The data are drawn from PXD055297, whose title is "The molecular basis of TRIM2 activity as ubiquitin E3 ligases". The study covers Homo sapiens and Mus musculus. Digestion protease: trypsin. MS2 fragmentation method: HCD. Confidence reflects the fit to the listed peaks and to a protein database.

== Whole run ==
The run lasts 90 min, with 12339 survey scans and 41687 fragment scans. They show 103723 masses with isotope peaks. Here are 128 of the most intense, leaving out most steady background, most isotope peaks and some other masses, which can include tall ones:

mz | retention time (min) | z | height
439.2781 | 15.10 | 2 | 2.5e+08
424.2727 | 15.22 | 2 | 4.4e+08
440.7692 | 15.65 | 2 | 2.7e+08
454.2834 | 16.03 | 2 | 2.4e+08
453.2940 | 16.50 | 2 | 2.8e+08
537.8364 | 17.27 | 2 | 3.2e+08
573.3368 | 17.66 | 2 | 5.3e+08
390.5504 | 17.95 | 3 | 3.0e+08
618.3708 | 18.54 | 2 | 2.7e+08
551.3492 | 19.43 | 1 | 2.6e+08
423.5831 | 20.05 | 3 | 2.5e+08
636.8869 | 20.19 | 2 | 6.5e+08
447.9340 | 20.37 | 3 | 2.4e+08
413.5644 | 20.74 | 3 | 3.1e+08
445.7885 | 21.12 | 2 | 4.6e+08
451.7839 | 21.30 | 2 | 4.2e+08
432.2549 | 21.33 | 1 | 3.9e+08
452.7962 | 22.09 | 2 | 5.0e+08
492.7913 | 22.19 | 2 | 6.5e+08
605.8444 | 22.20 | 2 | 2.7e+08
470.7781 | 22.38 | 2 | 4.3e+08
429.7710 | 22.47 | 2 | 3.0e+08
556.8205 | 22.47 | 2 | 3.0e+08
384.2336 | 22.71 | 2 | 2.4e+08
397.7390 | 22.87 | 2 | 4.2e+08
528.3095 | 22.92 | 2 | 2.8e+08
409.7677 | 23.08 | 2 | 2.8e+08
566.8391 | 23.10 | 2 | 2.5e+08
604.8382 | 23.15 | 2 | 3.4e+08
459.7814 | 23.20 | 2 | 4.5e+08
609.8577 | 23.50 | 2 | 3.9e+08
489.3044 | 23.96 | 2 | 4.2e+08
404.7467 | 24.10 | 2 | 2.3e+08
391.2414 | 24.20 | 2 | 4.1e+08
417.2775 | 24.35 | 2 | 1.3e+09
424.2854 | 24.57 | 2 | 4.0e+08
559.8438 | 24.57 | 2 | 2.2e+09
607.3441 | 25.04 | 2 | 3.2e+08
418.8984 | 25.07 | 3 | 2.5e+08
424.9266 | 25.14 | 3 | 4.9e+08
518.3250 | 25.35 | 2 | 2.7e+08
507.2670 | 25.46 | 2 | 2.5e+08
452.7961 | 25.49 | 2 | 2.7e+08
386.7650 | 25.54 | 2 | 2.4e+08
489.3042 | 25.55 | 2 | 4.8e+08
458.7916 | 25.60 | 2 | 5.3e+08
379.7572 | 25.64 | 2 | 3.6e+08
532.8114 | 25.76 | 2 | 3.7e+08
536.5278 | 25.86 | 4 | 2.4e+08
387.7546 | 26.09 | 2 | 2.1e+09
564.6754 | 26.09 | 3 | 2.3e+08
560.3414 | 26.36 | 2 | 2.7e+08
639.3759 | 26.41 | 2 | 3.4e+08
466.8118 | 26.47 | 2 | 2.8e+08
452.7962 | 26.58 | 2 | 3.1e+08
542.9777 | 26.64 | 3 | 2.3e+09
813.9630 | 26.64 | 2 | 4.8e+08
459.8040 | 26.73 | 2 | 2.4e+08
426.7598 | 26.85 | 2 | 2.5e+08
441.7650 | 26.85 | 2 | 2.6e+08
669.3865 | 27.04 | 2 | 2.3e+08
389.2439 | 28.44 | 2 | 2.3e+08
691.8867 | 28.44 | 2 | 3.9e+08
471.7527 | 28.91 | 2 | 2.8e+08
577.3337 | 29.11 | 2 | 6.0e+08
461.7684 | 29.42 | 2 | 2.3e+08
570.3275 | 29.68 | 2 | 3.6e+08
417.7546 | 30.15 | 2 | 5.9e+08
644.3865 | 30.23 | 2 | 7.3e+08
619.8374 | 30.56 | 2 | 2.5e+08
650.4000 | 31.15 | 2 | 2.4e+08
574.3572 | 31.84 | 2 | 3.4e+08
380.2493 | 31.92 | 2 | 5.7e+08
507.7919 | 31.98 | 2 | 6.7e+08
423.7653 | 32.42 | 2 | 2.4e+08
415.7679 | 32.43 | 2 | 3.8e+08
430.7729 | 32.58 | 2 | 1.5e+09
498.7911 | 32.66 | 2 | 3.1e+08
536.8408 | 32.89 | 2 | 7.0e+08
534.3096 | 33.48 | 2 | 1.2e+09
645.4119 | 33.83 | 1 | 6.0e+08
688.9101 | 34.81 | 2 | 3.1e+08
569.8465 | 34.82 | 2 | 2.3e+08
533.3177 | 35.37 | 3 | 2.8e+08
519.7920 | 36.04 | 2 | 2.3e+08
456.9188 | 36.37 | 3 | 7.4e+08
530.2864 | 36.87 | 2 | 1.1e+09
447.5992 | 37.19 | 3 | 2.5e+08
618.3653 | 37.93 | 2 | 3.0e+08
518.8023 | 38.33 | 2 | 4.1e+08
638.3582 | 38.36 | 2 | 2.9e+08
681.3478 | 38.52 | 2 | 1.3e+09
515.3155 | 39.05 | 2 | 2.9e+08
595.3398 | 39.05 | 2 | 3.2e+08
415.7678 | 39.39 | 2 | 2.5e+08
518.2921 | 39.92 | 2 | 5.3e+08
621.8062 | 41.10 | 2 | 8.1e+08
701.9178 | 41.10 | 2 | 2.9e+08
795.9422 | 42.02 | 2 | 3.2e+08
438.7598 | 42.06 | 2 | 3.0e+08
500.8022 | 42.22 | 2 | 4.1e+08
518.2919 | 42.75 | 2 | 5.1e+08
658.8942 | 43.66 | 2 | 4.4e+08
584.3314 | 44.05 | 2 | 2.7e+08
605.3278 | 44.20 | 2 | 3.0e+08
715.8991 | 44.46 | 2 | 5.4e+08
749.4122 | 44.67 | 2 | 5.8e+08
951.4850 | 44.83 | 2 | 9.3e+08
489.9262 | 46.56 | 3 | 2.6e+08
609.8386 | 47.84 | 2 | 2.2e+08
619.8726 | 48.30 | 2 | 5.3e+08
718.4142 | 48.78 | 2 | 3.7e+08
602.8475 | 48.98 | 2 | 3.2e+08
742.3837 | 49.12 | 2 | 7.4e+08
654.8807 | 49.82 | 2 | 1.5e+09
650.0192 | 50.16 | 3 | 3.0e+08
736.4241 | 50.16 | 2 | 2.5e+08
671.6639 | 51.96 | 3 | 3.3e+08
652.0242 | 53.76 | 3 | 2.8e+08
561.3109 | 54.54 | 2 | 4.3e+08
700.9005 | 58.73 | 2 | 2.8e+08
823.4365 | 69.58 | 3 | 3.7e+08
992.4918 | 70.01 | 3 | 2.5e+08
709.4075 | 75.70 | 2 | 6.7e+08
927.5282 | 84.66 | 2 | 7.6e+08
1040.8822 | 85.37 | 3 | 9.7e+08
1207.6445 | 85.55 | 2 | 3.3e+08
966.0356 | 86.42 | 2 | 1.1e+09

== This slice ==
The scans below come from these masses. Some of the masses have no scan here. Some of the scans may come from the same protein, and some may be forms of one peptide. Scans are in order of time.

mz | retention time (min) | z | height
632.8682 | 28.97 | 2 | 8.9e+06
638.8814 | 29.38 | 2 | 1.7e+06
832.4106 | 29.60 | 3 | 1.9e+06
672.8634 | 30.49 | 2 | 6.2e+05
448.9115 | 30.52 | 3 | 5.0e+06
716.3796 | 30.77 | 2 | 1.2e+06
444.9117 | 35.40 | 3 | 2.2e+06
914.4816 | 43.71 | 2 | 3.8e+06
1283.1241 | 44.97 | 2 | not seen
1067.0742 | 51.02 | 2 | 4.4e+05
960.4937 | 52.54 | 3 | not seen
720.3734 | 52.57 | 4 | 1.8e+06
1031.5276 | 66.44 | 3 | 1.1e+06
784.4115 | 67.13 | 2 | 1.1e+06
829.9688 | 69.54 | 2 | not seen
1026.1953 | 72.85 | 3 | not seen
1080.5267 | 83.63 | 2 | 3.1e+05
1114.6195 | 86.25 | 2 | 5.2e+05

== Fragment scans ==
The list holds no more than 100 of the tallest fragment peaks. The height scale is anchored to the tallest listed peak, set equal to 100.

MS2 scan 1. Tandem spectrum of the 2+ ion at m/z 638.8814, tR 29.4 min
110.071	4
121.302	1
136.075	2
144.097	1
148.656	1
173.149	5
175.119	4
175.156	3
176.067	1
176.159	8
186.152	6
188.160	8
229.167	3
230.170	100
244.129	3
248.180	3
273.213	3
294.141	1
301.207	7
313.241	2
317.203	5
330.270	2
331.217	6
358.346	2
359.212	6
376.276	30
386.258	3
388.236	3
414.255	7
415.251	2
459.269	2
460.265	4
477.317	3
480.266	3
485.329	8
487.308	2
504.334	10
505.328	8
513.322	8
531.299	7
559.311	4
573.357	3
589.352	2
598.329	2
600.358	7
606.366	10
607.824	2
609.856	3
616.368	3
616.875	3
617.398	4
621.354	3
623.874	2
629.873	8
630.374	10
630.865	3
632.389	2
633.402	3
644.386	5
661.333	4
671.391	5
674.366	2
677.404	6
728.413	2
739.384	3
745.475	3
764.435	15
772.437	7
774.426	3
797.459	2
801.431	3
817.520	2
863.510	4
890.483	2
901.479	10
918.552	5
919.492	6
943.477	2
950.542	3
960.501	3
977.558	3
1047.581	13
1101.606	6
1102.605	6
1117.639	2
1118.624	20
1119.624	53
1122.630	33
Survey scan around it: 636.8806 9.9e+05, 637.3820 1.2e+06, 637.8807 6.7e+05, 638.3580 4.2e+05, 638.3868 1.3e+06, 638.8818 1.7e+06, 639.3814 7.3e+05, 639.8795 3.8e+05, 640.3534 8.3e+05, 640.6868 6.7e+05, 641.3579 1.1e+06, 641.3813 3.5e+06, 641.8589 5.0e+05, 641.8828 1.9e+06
Assignment: (tmt)-PSVSATEK(tmt) - almost certain
From: RNA-binding protein 26 (Rbm26, Q6NZN0)
Labelled peaks:
cleaved tag	230.170
y(1)	376.276
y(5)	764.435
b(7)	901.479
y(3)	606.366
parent-NH3^2	630.374
parent-H2O^2	629.873
b(3)	513.322
a(3)	485.329
b(4)	600.358
b(2)	414.255
b(6)	772.437
y(4)	677.404
b(5)	671.391
y(6)	863.510
a(2)	386.258
y(7)	950.542
y(2)-H2O	487.308

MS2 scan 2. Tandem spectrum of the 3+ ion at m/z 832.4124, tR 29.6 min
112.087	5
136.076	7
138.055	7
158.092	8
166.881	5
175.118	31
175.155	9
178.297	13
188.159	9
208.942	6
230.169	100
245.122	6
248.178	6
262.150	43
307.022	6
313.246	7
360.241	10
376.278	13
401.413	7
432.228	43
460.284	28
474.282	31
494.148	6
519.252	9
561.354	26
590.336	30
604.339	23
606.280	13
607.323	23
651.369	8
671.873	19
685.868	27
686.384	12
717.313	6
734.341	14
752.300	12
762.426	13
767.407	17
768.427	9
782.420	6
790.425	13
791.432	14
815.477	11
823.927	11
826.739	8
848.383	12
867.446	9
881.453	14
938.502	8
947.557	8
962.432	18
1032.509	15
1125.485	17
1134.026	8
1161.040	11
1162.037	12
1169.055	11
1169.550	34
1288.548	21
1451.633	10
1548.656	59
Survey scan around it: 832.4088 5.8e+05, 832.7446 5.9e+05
Assignment: (tmt)-SDTGK(tmt)PYYYNNQSQESR - almost certain
From: Pre-mRNA-processing factor 40 homolog B (Prpf40b, Q80W14)
Labelled peaks:
cleaved tag	230.169
y(12)	1548.656
b(2)	432.228
y(2)	262.150
y(1)	175.118
b(5)^2	474.282
b(8)^2	685.868
b(7)^2	604.339
y(10)	1288.548
y(8)	962.432
b(9)^2	767.407
y(9)	1125.485
y(15)^2	1032.509
y(6)	734.341
b(11)^2	881.453
y(5)	606.280
y(7)	848.383
b(16)^2	1161.040
y(11)	1451.633
y(4)	519.252
y(1)-NH3	158.092
b(5)	947.557
parent-NH3^3	826.739
imm(Y)	136.076
y(6)-NH3	717.313
y(2)-NH3	245.122
imm(R-NH3)	112.087

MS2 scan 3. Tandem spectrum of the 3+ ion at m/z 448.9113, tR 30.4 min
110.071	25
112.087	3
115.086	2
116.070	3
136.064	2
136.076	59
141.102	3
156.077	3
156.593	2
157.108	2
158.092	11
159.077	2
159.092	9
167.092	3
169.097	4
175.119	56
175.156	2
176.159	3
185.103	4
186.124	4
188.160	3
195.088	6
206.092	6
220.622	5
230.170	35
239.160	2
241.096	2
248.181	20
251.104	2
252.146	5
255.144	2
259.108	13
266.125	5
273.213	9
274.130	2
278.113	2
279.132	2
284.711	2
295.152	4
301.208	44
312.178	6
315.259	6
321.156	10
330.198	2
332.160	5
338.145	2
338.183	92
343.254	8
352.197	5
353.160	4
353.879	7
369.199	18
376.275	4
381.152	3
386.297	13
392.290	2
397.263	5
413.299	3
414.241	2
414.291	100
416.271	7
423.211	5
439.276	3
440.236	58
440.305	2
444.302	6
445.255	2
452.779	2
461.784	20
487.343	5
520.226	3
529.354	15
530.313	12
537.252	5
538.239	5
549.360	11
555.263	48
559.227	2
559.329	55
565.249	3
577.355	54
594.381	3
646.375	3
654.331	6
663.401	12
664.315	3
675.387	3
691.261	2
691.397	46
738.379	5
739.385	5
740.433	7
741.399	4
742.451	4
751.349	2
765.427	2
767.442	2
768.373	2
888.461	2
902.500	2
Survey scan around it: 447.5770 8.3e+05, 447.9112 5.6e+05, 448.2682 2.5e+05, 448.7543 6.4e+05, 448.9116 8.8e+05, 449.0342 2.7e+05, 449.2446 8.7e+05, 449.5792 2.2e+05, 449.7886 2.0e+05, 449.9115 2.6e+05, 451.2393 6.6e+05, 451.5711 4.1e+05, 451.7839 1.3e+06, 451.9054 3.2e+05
Assignment: (tmt)-ALYNVDAGHR - almost certain
From: Prohibitin 1 (Phb1, P67778)
Labelled peaks:
b(2)	414.291
imm(Y)	136.076
y(4)	440.236
y(1)	175.119
b(3)	577.355
y(5)	555.263
b(4)	691.397
b(1)	301.208
cleaved tag	230.170
imm(H)	110.071
y(3)	369.199
a(2)	386.297
a(4)	663.401
y(1)-NH3	158.092
a(3)	549.360
a(1)	273.213
y(2)	312.178
int(GH)	195.088
y(6)	654.331
y(5)-NH3	538.239
int(AGH)	266.125
y(4)-NH3	423.211
y(4)^2	220.622
y(5)-H2O	537.252
y(2)-NH3	295.152
y(3)^2	185.103
imm(R-NH3)	112.087
int(GH-CO)	167.092
int(DAGH)	381.152
b(6)-NH3	888.461
y(7)-NH3	751.349
y(2)^2	156.593
y(1)-H2O	157.108
y(7)	768.373
int(YN)	278.113

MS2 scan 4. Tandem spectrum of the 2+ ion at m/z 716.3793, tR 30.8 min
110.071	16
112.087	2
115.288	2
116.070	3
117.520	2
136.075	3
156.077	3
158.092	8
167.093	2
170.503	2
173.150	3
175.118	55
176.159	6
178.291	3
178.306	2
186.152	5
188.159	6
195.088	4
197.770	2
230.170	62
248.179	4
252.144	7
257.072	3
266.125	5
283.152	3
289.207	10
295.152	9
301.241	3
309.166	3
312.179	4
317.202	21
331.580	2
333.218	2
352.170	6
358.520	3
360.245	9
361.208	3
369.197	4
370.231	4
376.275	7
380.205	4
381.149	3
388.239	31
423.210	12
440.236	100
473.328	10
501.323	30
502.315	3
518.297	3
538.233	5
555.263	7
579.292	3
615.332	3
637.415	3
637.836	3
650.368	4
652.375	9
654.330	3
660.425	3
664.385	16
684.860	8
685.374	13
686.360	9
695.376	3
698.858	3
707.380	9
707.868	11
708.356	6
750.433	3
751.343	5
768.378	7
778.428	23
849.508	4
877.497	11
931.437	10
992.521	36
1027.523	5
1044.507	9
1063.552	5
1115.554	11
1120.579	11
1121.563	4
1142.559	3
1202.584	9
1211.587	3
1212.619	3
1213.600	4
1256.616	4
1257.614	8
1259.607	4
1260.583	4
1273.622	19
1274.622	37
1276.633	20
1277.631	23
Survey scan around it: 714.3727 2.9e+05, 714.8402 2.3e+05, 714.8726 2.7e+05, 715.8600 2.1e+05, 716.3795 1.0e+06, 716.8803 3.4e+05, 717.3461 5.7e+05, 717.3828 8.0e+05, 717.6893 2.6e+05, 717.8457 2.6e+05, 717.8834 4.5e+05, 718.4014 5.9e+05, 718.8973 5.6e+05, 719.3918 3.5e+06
Compared with scan 3, this peptide measures about 87.03 Da heavier. Recurring here: scan 3's y(1), y(2), y(3), y(4), y(5), y(6) and y(7). Shifted by that mass: scan 3's b(1) to 388.239 (b(2) here), b(2) to 501.323 (b(3) here), b(3) to 664.385 (b(4) here), b(4) to 778.428 (b(5) here).
Assignment: (tmt)-SALYNVDAGHR - almost certain
From: Prohibitin 1 (Phb1, P67778)
Labelled peaks:
y(4)	440.236
cleaved tag	230.170
y(1)	175.118
b(7)	992.521
b(2)	388.239
b(3)	501.323
b(5)	778.428
b(1)	317.202
imm(H)	110.071
b(4)	664.385
y(4)-NH3	423.210
parent-NH3^2	707.868
b(9)	1120.579
y(10)	1115.554
b(6)	877.497
a(3)	473.328
y(8)	931.437
a(1)	289.207
parent-H2O^2	707.380
y(2)-NH3	295.152
a(2)	360.245
y(1)-NH3	158.092
y(7)	768.378
y(5)	555.263
y(3)-NH3	352.170
b(8)	1063.552
int(AGH)	266.125
y(7)-NH3	751.343
y(5)-NH3	538.233
int(GH)	195.088
b(2)-H2O	370.231
y(2)	312.179
y(3)	369.197
y(6)	654.330
a(5)	750.433
imm(Y)	136.075
int(DAGH)	381.149
int(GH-CO)	167.093
imm(R-NH3)	112.087

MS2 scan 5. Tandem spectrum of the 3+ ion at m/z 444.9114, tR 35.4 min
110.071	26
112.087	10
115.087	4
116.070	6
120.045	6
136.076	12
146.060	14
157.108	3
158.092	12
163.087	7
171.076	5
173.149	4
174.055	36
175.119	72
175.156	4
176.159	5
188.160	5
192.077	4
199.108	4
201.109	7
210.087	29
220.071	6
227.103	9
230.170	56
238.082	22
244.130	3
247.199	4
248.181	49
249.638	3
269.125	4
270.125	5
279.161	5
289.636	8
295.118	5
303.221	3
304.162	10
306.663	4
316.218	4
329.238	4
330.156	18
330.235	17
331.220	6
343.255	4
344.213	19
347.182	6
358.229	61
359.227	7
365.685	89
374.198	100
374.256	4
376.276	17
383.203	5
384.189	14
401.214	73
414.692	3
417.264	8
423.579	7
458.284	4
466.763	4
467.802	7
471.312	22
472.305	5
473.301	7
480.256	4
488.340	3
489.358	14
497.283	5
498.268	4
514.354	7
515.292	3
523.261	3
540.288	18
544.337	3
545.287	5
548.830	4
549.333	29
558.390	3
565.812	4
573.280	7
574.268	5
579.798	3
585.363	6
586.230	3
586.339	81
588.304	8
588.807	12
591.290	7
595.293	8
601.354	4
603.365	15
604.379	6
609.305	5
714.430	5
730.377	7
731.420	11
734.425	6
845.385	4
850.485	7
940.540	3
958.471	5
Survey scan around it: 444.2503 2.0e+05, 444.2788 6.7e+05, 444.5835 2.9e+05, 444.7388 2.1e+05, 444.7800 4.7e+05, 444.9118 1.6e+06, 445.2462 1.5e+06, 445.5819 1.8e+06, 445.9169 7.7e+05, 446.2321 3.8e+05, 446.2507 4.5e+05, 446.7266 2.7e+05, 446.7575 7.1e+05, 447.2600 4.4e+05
Assignment: (tmt)-QLDW(kyn)RPER - highly likely
From: 17S U2 SnRNP complex component HTATSF1 (Htatsf1, Q8BGC0)
Labelled peaks:
y(5)^2	374.198
y(5)-NH3^2	365.685
b(3)	586.339
y(3)	401.214
y(1)	175.119
b(1)	358.229
cleaved tag	230.170
b(2)	471.312
y(4)-NH3	540.288
a(1)	330.235
y(3)-NH3	384.189
y(1)-NH3	158.092
y(2)	304.162
imm(R-NH3)	112.087
int(PE)	227.103
y(3)^2	201.109
int(W(kyn)RPE)	573.280
int(W(kyn)R)	347.182
y(3)-H2O	383.203
y(4)^2	279.161
y(7)-NH3	958.471
y(6)-NH3	845.385
int(PE-CO)	199.108
b(5)^2	466.763
y(1)-H2O	157.108
b(6)^2	515.292

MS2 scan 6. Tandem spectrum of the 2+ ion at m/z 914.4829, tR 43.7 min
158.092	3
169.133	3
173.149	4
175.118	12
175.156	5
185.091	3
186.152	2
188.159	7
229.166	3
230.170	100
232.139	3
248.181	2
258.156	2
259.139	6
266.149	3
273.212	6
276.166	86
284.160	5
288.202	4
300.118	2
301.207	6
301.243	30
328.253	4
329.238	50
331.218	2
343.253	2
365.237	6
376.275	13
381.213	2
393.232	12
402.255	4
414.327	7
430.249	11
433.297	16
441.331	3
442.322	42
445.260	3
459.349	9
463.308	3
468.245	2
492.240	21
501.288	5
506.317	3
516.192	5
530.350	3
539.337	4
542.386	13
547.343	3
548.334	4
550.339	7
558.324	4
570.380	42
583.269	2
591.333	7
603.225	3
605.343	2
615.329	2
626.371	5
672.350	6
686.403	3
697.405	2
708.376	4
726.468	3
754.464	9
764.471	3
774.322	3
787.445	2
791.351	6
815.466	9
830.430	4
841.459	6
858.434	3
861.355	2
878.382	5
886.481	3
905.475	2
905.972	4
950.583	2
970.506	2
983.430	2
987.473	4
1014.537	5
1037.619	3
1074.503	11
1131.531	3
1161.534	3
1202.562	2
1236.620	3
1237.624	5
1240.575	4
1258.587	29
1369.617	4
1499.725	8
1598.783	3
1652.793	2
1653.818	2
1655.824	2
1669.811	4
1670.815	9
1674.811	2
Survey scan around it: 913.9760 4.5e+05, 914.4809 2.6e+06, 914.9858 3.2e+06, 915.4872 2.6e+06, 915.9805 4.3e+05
Assignment: (tmt)-VLQPSPVSPSDTDTR - almost certain
From: Gem (Nuclear organelle) associated protein 4 (Gemin4, Q6P6L6)
Labelled peaks:
cleaved tag	230.170
y(2)	276.166
b(1)	329.238
b(3)	570.380
b(2)	442.322
a(1)	301.243
y(12)	1258.587
y(4)	492.240
a(3)	542.386
y(1)	175.118
y(10)	1074.503
b(5)	754.464
y(14)	1499.725
a(2)	414.327
y(7)	791.351
y(2)-NH3	259.139
y(8)	878.382
int(SPV)	284.160
int(PSDTD)	516.192
y(13)-NH3	1369.617
parent-NH3^2	905.972
y(12)-H2O	1240.575
y(11)	1161.534
b(8)	1037.619
a(5)	726.468
int(PS)	185.091
y(1)-NH3	158.092
y(7)-NH3	774.322
int(SPV-H2O)	266.149
y(2)-H2O	258.156
int(PSPV)	381.213
parent-H2O^2	905.475
int(PSPVS)	468.245
int(PVSPSD)	583.269
b(7)	950.583
int(PSD)	300.118
y(8)-NH3	861.355

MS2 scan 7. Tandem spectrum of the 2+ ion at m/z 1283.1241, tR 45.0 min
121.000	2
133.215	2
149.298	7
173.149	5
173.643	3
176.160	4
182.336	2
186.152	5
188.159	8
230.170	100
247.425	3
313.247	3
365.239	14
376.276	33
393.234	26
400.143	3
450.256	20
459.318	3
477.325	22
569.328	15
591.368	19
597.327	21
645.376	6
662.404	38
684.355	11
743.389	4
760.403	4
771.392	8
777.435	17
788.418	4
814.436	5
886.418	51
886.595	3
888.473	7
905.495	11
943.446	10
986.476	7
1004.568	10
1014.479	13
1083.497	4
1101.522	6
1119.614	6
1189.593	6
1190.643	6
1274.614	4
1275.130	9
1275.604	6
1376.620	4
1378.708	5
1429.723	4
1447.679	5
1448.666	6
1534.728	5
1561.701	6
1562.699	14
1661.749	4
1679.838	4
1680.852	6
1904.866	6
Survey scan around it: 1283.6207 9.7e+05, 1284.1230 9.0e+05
Assignment: (tmt)-YGFSSDGASSSTANVQDANTK(tmt) - almost certain
From: 17S U2 SnRNP complex component HTATSF1 (Htatsf1, Q8BGC0)
Labelled peaks:
cleaved tag	230.170
b(6)	886.418
y(4)	662.404
y(1)	376.276
b(1)	393.234
y(2)	477.325
b(3)	597.327
b(2)	450.256
y(3)	591.368
y(5)	777.435
a(3)	569.328
a(1)	365.239
b(8)	1014.479
y(6)	905.495
b(4)	684.355
y(7)	1004.568
b(7)	943.446
b(5)	771.392
y(6)-NH3	888.473
a(8)	986.476
y(15) iso1	1680.852
b(9)	1101.522
b(14)	1561.701
y(4)-NH3	645.376
b(13)	1447.679
b(9)-H2O	1083.497
parent-NH3^2	1274.614
y(5)-NH3	760.403
b(12)	1376.620
y(15)	1679.838
y(2)-H2O	459.318

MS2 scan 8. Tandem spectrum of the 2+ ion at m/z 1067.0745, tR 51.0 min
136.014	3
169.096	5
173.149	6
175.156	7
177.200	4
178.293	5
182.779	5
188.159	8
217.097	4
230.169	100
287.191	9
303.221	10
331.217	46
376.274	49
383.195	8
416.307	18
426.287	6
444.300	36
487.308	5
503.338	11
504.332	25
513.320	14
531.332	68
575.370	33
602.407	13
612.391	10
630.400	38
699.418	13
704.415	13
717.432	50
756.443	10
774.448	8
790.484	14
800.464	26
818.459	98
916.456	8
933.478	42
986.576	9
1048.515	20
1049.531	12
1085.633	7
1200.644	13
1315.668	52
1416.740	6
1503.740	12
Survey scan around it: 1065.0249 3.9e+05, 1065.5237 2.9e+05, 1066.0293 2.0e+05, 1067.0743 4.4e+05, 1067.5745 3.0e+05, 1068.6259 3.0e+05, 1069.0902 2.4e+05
Assignment: (tmt)-TLSVSTPAVDN(deam)NEAQK(tmt) - more likely than not; alternatively (tmt)-TLSVSTPAVDNN(deam)EAQK(tmt) - less likely
Too few site-determining ions to place the modification firmly.
From: RNA-binding protein 26 (Rbm26, Q6NZN0)
Labelled peaks for the first candidate:
cleaved tag	230.169
y(5)	818.459
b(3)	531.332
y(10)	1315.668
b(5)	717.432
y(1)	376.274
b(1)	331.217
y(6)	933.478
b(4)	630.400
b(2)	444.300
y(3)	575.370
b(6)-H2O	800.464
y(2)	504.332
y(7)	1048.515
a(2)	416.307
b(3)-H2O	513.320
a(4)	602.407
y(4)	704.415
b(5)-H2O	699.418
y(12)	1503.740
a(3)	503.338
a(1)	303.221
b(4)-H2O	612.391
b(8)	986.576
y(6)-NH3	916.456
b(9)	1085.633
b(2)-H2O	426.287
int(PA)	169.096
y(2)-NH3	487.308

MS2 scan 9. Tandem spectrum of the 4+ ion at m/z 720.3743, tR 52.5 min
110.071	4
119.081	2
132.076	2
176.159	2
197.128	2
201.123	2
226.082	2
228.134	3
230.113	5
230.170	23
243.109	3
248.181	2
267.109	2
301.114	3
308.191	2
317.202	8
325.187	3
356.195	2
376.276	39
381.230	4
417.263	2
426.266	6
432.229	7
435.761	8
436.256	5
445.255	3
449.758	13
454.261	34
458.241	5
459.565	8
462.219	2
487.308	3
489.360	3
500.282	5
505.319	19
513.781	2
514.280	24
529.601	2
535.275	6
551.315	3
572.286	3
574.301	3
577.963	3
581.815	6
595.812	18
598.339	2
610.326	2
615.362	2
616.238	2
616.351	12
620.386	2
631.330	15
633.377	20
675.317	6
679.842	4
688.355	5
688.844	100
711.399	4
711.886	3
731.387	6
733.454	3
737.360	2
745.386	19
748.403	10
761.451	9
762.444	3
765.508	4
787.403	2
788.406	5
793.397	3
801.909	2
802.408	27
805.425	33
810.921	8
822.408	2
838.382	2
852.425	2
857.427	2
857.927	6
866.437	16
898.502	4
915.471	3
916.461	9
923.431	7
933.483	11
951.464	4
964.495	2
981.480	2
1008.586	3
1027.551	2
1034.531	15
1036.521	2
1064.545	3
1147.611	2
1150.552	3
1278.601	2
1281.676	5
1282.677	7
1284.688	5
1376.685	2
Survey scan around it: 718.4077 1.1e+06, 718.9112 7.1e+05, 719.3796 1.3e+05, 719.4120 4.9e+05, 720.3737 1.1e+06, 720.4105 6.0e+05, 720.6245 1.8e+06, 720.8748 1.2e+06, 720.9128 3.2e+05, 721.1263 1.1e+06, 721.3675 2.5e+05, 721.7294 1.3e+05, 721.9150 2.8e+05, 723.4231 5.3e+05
Assignment: (tmt)-SHPPLHEYADLNQLTQGDQEK(tmt) - almost certain
From: Transforming growth factor-beta receptor-associated protein 1 (Tgfbrap1, Q3UR70)
Labelled peaks:
b(10)^2	688.844
y(1)	376.276
b(2)	454.261
y(5)	805.425
b(12)^2	802.408
b(7)^2	514.280
cleaved tag	230.170
y(3)	633.377
y(2)	505.319
b(11)^2	745.386
b(8)^2	595.812
b(13)^2	866.437
b(9)^2	631.330
y(7)	1034.531
b(6)^2	449.758
y(3)-NH3	616.351
y(6)	933.483
y(4)	748.403
y(6)-NH3	916.461
b(5)	761.451
b(1)	317.202
b(10)^3	459.565
b(13)-NH3^2	857.927
a(2)	426.266
b(12)^3	535.275
y(5)-NH3	788.406
y(6)-H2O^2	458.241
int(TQ)	230.113
b(6)	898.502
imm(H)	110.071
b(5)^2	381.230
b(10)-H2O^2	679.842
b(3)	551.315
a(5)	733.454
y(6)-H2O	915.471
int(NQ)	243.109
int(PPLHE)	574.301
b(12)-H2O^2	793.397
y(2)-H2O	487.308
int(LN)	228.134
b(13)^3	577.963
int(QGD)	301.114
int(HPPL)	445.255
b(7)	1027.551
int(HE)	267.109
y(3)-H2O	615.362
int(PPLHEY)	737.360
b(15)-H2O^2	964.495
int(LNQ)	356.195
b(10)	1376.685
b(13)-H2O^2	857.427
y(8)	1147.611
Apparently also in the isolation window: (tmt)-SDQDYILK(tmt) (2+, m/z 720.41): b(2) 432.229, y(2) 489.360, b(4) 675.317, y(4) 765.508, b(5) 838.382, b(6) 951.464, y(6) 1008.586, b(7) 1064.545

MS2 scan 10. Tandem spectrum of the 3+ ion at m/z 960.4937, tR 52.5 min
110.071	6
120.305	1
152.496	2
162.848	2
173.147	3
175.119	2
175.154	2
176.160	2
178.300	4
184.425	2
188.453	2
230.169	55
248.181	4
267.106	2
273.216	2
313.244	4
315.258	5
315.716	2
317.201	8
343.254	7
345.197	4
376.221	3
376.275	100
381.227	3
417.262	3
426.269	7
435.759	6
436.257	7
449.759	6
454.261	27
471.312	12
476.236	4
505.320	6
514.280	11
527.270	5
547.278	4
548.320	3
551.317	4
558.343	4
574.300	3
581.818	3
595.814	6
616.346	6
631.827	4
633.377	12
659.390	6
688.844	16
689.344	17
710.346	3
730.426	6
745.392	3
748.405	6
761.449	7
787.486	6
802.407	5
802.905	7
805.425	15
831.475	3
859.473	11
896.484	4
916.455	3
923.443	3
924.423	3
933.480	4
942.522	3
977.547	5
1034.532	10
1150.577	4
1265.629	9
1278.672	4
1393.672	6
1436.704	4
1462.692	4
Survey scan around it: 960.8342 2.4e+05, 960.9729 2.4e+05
Assignment: (tmt)-SHPPLHEYADLNQLTQGDQEK(tmt) with an M+1 precursor - highly likely
From: Transforming growth factor-beta receptor-associated protein 1 (Tgfbrap1, Q3UR70)
Labelled peaks:
y(1)	376.275
cleaved tag	230.169
b(2)	454.261
b(10)^2 iso1	689.344
b(10)^2	688.844
y(5)	805.425
y(3)	633.377
b(7)^2	514.280
y(7)	1034.532
b(1)	317.201
b(5)	761.449
a(2)	426.269
b(12)^2 iso1	802.905
b(6)^2	449.759
imm(H)	110.071
y(2)	505.320
y(3)-NH3	616.346
b(8)^2	595.814
y(4)	748.405
b(12)^2	802.407
y(6)	933.480
b(3)	551.317
b(5)^2	381.227
y(6)-NH3	916.455
b(11)^2	745.392
int(PPLHE)	574.300
int(HE)	267.106

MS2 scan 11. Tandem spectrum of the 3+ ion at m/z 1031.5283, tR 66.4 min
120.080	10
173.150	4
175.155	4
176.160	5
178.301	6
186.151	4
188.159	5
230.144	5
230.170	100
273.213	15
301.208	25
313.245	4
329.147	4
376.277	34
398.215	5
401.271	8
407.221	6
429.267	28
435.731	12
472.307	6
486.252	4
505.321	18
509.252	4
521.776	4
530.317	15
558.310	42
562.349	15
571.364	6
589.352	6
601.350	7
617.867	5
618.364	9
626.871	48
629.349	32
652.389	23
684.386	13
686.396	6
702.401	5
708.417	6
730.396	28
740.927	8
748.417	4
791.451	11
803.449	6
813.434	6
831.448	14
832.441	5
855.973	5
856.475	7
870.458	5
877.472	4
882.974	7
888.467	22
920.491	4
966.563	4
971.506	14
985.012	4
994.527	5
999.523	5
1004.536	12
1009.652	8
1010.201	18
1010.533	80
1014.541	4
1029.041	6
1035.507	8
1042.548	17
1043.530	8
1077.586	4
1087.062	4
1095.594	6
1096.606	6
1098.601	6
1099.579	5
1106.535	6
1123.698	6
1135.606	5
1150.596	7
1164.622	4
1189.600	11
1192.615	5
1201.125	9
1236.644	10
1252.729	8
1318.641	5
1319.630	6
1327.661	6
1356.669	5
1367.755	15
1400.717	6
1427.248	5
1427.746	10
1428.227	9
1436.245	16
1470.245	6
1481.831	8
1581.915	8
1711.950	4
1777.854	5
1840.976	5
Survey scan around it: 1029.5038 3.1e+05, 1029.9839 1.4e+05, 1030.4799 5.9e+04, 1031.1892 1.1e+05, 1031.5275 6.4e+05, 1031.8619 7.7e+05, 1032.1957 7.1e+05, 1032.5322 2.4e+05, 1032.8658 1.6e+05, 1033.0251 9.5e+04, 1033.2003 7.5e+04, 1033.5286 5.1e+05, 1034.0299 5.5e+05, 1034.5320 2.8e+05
Assignment: (tmt)-AQEATTGM(ox)AFEETIDENK(tmt)FEK(tmt) - almost certain
From: 17S U2 SnRNP complex component HTATSF1 (Htatsf1, Q8BGC0)
Labelled peaks:
cleaved tag	230.170
y(6)^2	626.871
b(3)	558.310
y(1)	376.277
b(4)	629.349
b(2)	429.267
b(5)	730.396
b(1)	301.208
y(3)	652.389
b(7)	888.467
y(2)	505.321
parent-CH4SO^3	1010.201
a(1)	273.213
y(7)	1367.755
y(5)^2	562.349
a(3)	530.317
b(6)	831.448
b(8)-CH4SO	971.506
y(7)^2	684.386
y(9)^2	791.451
imm(F)	120.080
y(6)-NH3^2	618.364
y(4)	1009.652
y(6)	1252.729
a(2)	401.271
y(8)^2	740.927
b(8)	1035.507
a(4)	601.350
y(10)^2 iso1	856.475
b(6)-H2O	813.434
b(9)	1106.535
y(5)	1123.698
a(6)	803.449
int(NK(tmt))	472.307
y(6)-H2O^2	617.867
y(10)^2	855.973
a(5)	702.401
b(7)-H2O	870.458
int(QEA)	329.147
y(11)^2	920.491
y(12)-H2O^2	985.012
int(ENK(tmt)F)	748.417

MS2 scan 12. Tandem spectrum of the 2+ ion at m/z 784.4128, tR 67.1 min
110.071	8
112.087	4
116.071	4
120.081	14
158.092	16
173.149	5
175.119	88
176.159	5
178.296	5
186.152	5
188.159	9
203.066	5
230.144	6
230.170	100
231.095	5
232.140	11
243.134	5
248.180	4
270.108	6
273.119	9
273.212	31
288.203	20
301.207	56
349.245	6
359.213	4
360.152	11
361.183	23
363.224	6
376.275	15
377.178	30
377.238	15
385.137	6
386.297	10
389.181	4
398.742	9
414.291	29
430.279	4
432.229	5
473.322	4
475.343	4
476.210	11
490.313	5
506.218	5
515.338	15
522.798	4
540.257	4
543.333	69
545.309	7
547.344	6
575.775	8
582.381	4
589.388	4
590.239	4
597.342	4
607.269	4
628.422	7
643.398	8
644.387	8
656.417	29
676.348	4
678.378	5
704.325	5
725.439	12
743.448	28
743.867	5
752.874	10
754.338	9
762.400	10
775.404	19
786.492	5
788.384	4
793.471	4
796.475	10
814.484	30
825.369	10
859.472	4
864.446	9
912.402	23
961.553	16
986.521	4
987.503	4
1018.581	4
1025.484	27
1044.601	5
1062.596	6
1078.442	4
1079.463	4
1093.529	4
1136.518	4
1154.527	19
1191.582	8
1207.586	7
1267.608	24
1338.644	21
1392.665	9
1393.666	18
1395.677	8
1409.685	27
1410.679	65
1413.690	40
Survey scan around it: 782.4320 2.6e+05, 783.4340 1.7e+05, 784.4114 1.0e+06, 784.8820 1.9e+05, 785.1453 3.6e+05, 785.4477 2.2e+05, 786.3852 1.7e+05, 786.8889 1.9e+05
Assignment: (tmt)-ALEISAFTESDR - almost certain
From: RNA-binding protein 26 (Rbm26, Q6NZN0)
Labelled peaks:
cleaved tag	230.170
y(1)	175.119
b(3)	543.333
b(1)	301.207
a(1)	273.212
y(3)	377.178
b(6)	814.484
b(4)	656.417
b(2)	414.291
b(5)	743.448
y(9)	1025.484
y(11)	1267.608
y(8)	912.402
y(10)	1154.527
parent-H2O^2	775.404
b(7)	961.553
y(1)-NH3	158.092
a(3)	515.338
imm(F)	120.081
b(5)-H2O	725.439
y(3)-NH3	360.152
a(2)	386.297
b(6)-H2O	796.475
y(7)	825.369
y(6)	754.338
y(2)-NH3	273.119
a(4)	628.422
b(8)	1062.596
int(LE)	243.134
b(8)-H2O	1044.601
int(TE)	231.095
a(6)	786.492
int(SD)	203.066
y(4)	506.218
y(5)	607.269
imm(R-NH3)	112.087
y(10)-H2O	1136.518
y(5)-NH3	590.239

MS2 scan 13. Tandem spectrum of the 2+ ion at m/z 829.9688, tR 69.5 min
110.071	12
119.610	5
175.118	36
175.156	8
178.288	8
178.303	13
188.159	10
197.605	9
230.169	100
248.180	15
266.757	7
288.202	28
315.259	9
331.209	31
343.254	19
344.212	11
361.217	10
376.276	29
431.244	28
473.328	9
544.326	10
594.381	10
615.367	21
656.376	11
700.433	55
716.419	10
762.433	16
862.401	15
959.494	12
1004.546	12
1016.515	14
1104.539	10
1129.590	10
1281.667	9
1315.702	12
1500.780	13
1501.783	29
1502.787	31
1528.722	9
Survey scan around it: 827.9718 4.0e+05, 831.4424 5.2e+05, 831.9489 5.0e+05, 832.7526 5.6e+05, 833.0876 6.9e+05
Assignment: (tmt)-NSLATAGDGLIELR - almost certain
From: Prohibitin 1 (Phb1, P67778)
Labelled peaks:
cleaved tag	230.169
y(6)	700.433
y(1)	175.118
y(2)	288.202
b(2)	431.244
b(4)	615.367
b(9)	1016.515
b(8)	959.494
y(13)	1315.702
b(1)	344.212
b(3)	544.326
b(10)	1129.590
b(5)	716.419

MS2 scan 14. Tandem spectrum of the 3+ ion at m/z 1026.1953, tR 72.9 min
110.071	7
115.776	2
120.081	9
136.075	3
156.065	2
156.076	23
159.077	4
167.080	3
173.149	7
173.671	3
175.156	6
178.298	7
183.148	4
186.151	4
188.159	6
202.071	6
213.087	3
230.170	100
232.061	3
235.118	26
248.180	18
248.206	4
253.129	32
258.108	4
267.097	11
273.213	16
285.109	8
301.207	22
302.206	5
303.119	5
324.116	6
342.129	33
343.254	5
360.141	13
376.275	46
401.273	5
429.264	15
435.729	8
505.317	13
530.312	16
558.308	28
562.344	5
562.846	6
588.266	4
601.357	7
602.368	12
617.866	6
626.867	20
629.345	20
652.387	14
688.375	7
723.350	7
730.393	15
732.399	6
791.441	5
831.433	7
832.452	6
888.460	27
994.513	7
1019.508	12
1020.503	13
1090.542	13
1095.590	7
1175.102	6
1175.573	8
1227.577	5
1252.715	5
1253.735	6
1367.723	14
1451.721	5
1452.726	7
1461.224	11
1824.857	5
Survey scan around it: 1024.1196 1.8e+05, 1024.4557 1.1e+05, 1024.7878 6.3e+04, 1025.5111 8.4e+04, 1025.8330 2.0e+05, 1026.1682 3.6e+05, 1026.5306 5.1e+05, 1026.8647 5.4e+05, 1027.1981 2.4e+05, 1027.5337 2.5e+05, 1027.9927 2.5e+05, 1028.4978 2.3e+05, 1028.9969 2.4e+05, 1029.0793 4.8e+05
Relative to scan 11, this peptide measures about 16.00 Da lighter. Shared peaks include that scan's b(7), y(1), y(2), y(3), y(5)^2, y(6), y(6)^2 and y(9)^2. Moved by the same mass: that scan's b(8) to 1019.508, b(9) to 1090.542.
Assignment: (tmt)-AQEATTGMAFEETIDENK(tmt)FEK(tmt) - almost certain
From: 17S U2 SnRNP complex component HTATSF1 (Htatsf1, Q8BGC0)
Labelled peaks:
cleaved tag	230.170
y(1)	376.275
int(EET-H2O)	342.129
b(3)	558.308
b(7)	888.460
b(1)	301.207
b(4)	629.345
y(6)^2	626.867
a(3)	530.312
a(1)	273.213
b(2)	429.264
b(5)	730.393
y(3)	652.387
int(EET)	360.141
b(9)	1090.542
y(2)	505.317
parent-NH3^3	1020.503
b(8)	1019.508
imm(F)	120.081
b(6)	831.433
y(8)-NH3^2	732.399
y(5)^2 iso1	562.846
y(6)-H2O^2	617.866
y(6)	1252.715
b(15)	1824.857
y(9)^2	791.441
y(5)^2	562.344
a(2)	401.273
int(QE)	258.108
int(TG)	159.077

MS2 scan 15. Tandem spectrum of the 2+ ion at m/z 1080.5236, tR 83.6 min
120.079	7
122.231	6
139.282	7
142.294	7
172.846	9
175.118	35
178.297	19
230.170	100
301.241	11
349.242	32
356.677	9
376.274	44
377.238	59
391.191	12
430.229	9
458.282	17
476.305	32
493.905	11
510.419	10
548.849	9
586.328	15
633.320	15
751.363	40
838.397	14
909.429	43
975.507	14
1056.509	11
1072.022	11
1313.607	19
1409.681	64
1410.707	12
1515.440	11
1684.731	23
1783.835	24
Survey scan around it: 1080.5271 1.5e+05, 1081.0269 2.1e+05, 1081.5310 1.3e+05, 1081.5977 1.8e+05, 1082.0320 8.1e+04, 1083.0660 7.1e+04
Assignment: (tmt)-FVC(cam)DSAFEQITLESER - almost certain
From: Pre-mRNA-processing factor 40 homolog B (Prpf40b, Q80W14)
Labelled peaks:
cleaved tag	230.170
y(12)	1409.681
b(1)	377.238
b(6)	909.429
b(4)	751.363
y(1)	175.118
a(1)	349.242
b(2)	476.305
y(15)	1783.835
y(14)	1684.731
b(9)	1313.607
y(5)	633.320
b(5)	838.397
y(8)	975.507
y(3)	391.191
b(7)	1056.509
parent-NH3^2	1072.022
imm(F)	120.079

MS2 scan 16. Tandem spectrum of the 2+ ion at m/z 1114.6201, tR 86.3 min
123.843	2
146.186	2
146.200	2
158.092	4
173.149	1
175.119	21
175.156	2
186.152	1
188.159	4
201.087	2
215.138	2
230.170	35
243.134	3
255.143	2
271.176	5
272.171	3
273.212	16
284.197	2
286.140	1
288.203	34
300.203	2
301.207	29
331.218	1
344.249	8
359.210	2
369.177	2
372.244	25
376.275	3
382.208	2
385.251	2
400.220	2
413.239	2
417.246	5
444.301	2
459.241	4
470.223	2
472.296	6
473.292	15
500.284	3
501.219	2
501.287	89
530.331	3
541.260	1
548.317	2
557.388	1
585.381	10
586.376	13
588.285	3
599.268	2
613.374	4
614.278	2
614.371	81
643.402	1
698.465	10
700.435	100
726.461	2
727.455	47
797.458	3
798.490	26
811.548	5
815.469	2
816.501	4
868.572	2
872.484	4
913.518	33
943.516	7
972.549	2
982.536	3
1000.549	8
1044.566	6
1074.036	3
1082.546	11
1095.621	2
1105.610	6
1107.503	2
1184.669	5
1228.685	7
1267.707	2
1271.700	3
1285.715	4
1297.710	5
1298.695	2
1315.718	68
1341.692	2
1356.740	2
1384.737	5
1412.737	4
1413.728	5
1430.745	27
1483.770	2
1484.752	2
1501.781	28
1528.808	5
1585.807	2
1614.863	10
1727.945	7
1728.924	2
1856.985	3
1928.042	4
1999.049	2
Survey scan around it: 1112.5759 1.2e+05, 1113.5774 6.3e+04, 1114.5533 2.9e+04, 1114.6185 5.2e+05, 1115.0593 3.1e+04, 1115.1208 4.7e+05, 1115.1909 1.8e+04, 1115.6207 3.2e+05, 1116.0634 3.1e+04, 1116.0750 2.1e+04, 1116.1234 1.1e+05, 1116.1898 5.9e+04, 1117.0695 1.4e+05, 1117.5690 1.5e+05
Relative to scan 13, this peptide measures about 569.30 Da heavier. Recurring here: scan 13's y(1), y(2), y(6) and y(13). Moved by the same mass: that scan's b(1) to 913.518 (b(7) here), b(2) to 1000.549 (b(8) here), b(4) to 1184.669 (b(10) here), b(5) to 1285.715 (b(11) here), b(8) to 1528.808 (b(14) here).
Assignment: (tmt)-AAELIAN(deam)SLATAGDGLIELR - almost certain
From: Prohibitin 1 (Phb1, P67778)
Labelled peaks:
y(6)	700.435
b(3)	501.287
b(4)	614.371
y(13)	1315.718
b(5)	727.455
cleaved tag	230.170
y(2)	288.203
b(7)	913.518
b(1)	301.207
y(15)	1501.781
y(14)	1430.745
b(6)	798.490
b(2)	372.244
y(1)	175.119
a(1)	273.212
a(3)	473.292
a(4)	586.376
y(16)	1614.863
a(2)	344.249
b(8)	1000.549
y(17)	1727.945
y(9)	943.516
y(12)	1228.685
parent-H2O^2	1105.610
y(10)	1044.566
y(14)-NH3	1413.728
y(13)-H2O	1297.710
b(14)	1528.808
b(10)	1184.669
y(2)-NH3	271.176
y(3)	417.246
y(8)	872.484
b(11)	1285.715
y(1)-NH3	158.092
y(14)-H2O	1412.737
y(19)	1928.042
int(EL)	243.134
y(4)	530.331
b(8)-H2O	982.536
y(7)-H2O	797.458
y(18)	1856.985
a(8)	972.549
b(9)-H2O	1095.621
int(GLI)	284.197
y(7)	815.469
y(15)-H2O	1483.770
b(11)-H2O	1267.707
y(3)-NH3	400.220
int(EL-CO)	215.138
b(12)	1356.740
int(LIAN(deam))	413.239
int(AE)	201.087
y(15)-NH3	1484.752
y(13)-NH3	1298.695
b(15)	1585.807
int(DGL)	286.140

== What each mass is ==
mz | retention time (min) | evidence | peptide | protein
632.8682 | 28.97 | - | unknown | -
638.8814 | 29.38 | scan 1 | (tmt)-PSVSATEK(tmt) | Rbm26
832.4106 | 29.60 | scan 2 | (tmt)-SDTGK(tmt)PYYYNNQSQESR | Prpf40b
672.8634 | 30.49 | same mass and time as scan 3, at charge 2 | (tmt)-ALYNVDAGHR | Phb1
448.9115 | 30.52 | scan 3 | (tmt)-ALYNVDAGHR | Phb1
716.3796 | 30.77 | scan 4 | (tmt)-SALYNVDAGHR | Phb1
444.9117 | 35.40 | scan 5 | (tmt)-QLDW(kyn)RPER | Htatsf1
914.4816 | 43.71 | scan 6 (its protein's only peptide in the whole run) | (tmt)-VLQPSPVSPSDTDTR | Gemin4 (rests on one peptide)
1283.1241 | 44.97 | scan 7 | (tmt)-YGFSSDGASSSTANVQDANTK(tmt) | Htatsf1
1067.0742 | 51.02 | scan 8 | (tmt)-TLSVSTPAVDN(deam)NEAQK(tmt) (site uncertain) | Rbm26
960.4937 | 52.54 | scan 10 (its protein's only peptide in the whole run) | (tmt)-SHPPLHEYADLNQLTQGDQEK(tmt) with an M+1 precursor | Tgfbrap1 (rests on one peptide)
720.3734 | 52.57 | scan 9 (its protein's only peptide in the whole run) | (tmt)-SHPPLHEYADLNQLTQGDQEK(tmt) | Tgfbrap1 (rests on one peptide)
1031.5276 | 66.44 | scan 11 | (tmt)-AQEATTGM(ox)AFEETIDENK(tmt)FEK(tmt) | Htatsf1
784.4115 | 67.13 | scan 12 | (tmt)-ALEISAFTESDR | Rbm26
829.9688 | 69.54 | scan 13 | (tmt)-NSLATAGDGLIELR | Phb1
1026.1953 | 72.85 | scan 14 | (tmt)-AQEATTGMAFEETIDENK(tmt)FEK(tmt) | Htatsf1
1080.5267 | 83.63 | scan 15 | (tmt)-FVC(cam)DSAFEQITLESER | Prpf40b
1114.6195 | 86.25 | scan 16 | (tmt)-AAELIAN(deam)SLATAGDGLIELR | Phb1

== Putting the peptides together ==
- Scans 1, 8 and 12: 3 peptides of RNA-binding protein 26 (Rbm26, Q6NZN0). These scans cover residues 684-691, 715-730 and 897-908 of its 1012 residues.
- Scans 2 and 15: 2 peptides of Pre-mRNA-processing factor 40 homolog B (Prpf40b, Q80W14). These scans cover residues 144-160 and 657-672 of its 870 residues.
- Scans 3, 4, 13 and 16: 4 peptides of Prohibitin 1 (Phb1, P67778). These scans cover residues 25-35 and 220-239 of its 272 residues.
- Scans 5, 7, 11 and 14: 3 peptides of 17S U2 SnRNP complex component HTATSF1 (Htatsf1, Q8BGC0). These scans cover residues 76-96, 247-254 and 414-434 of its 757 residues.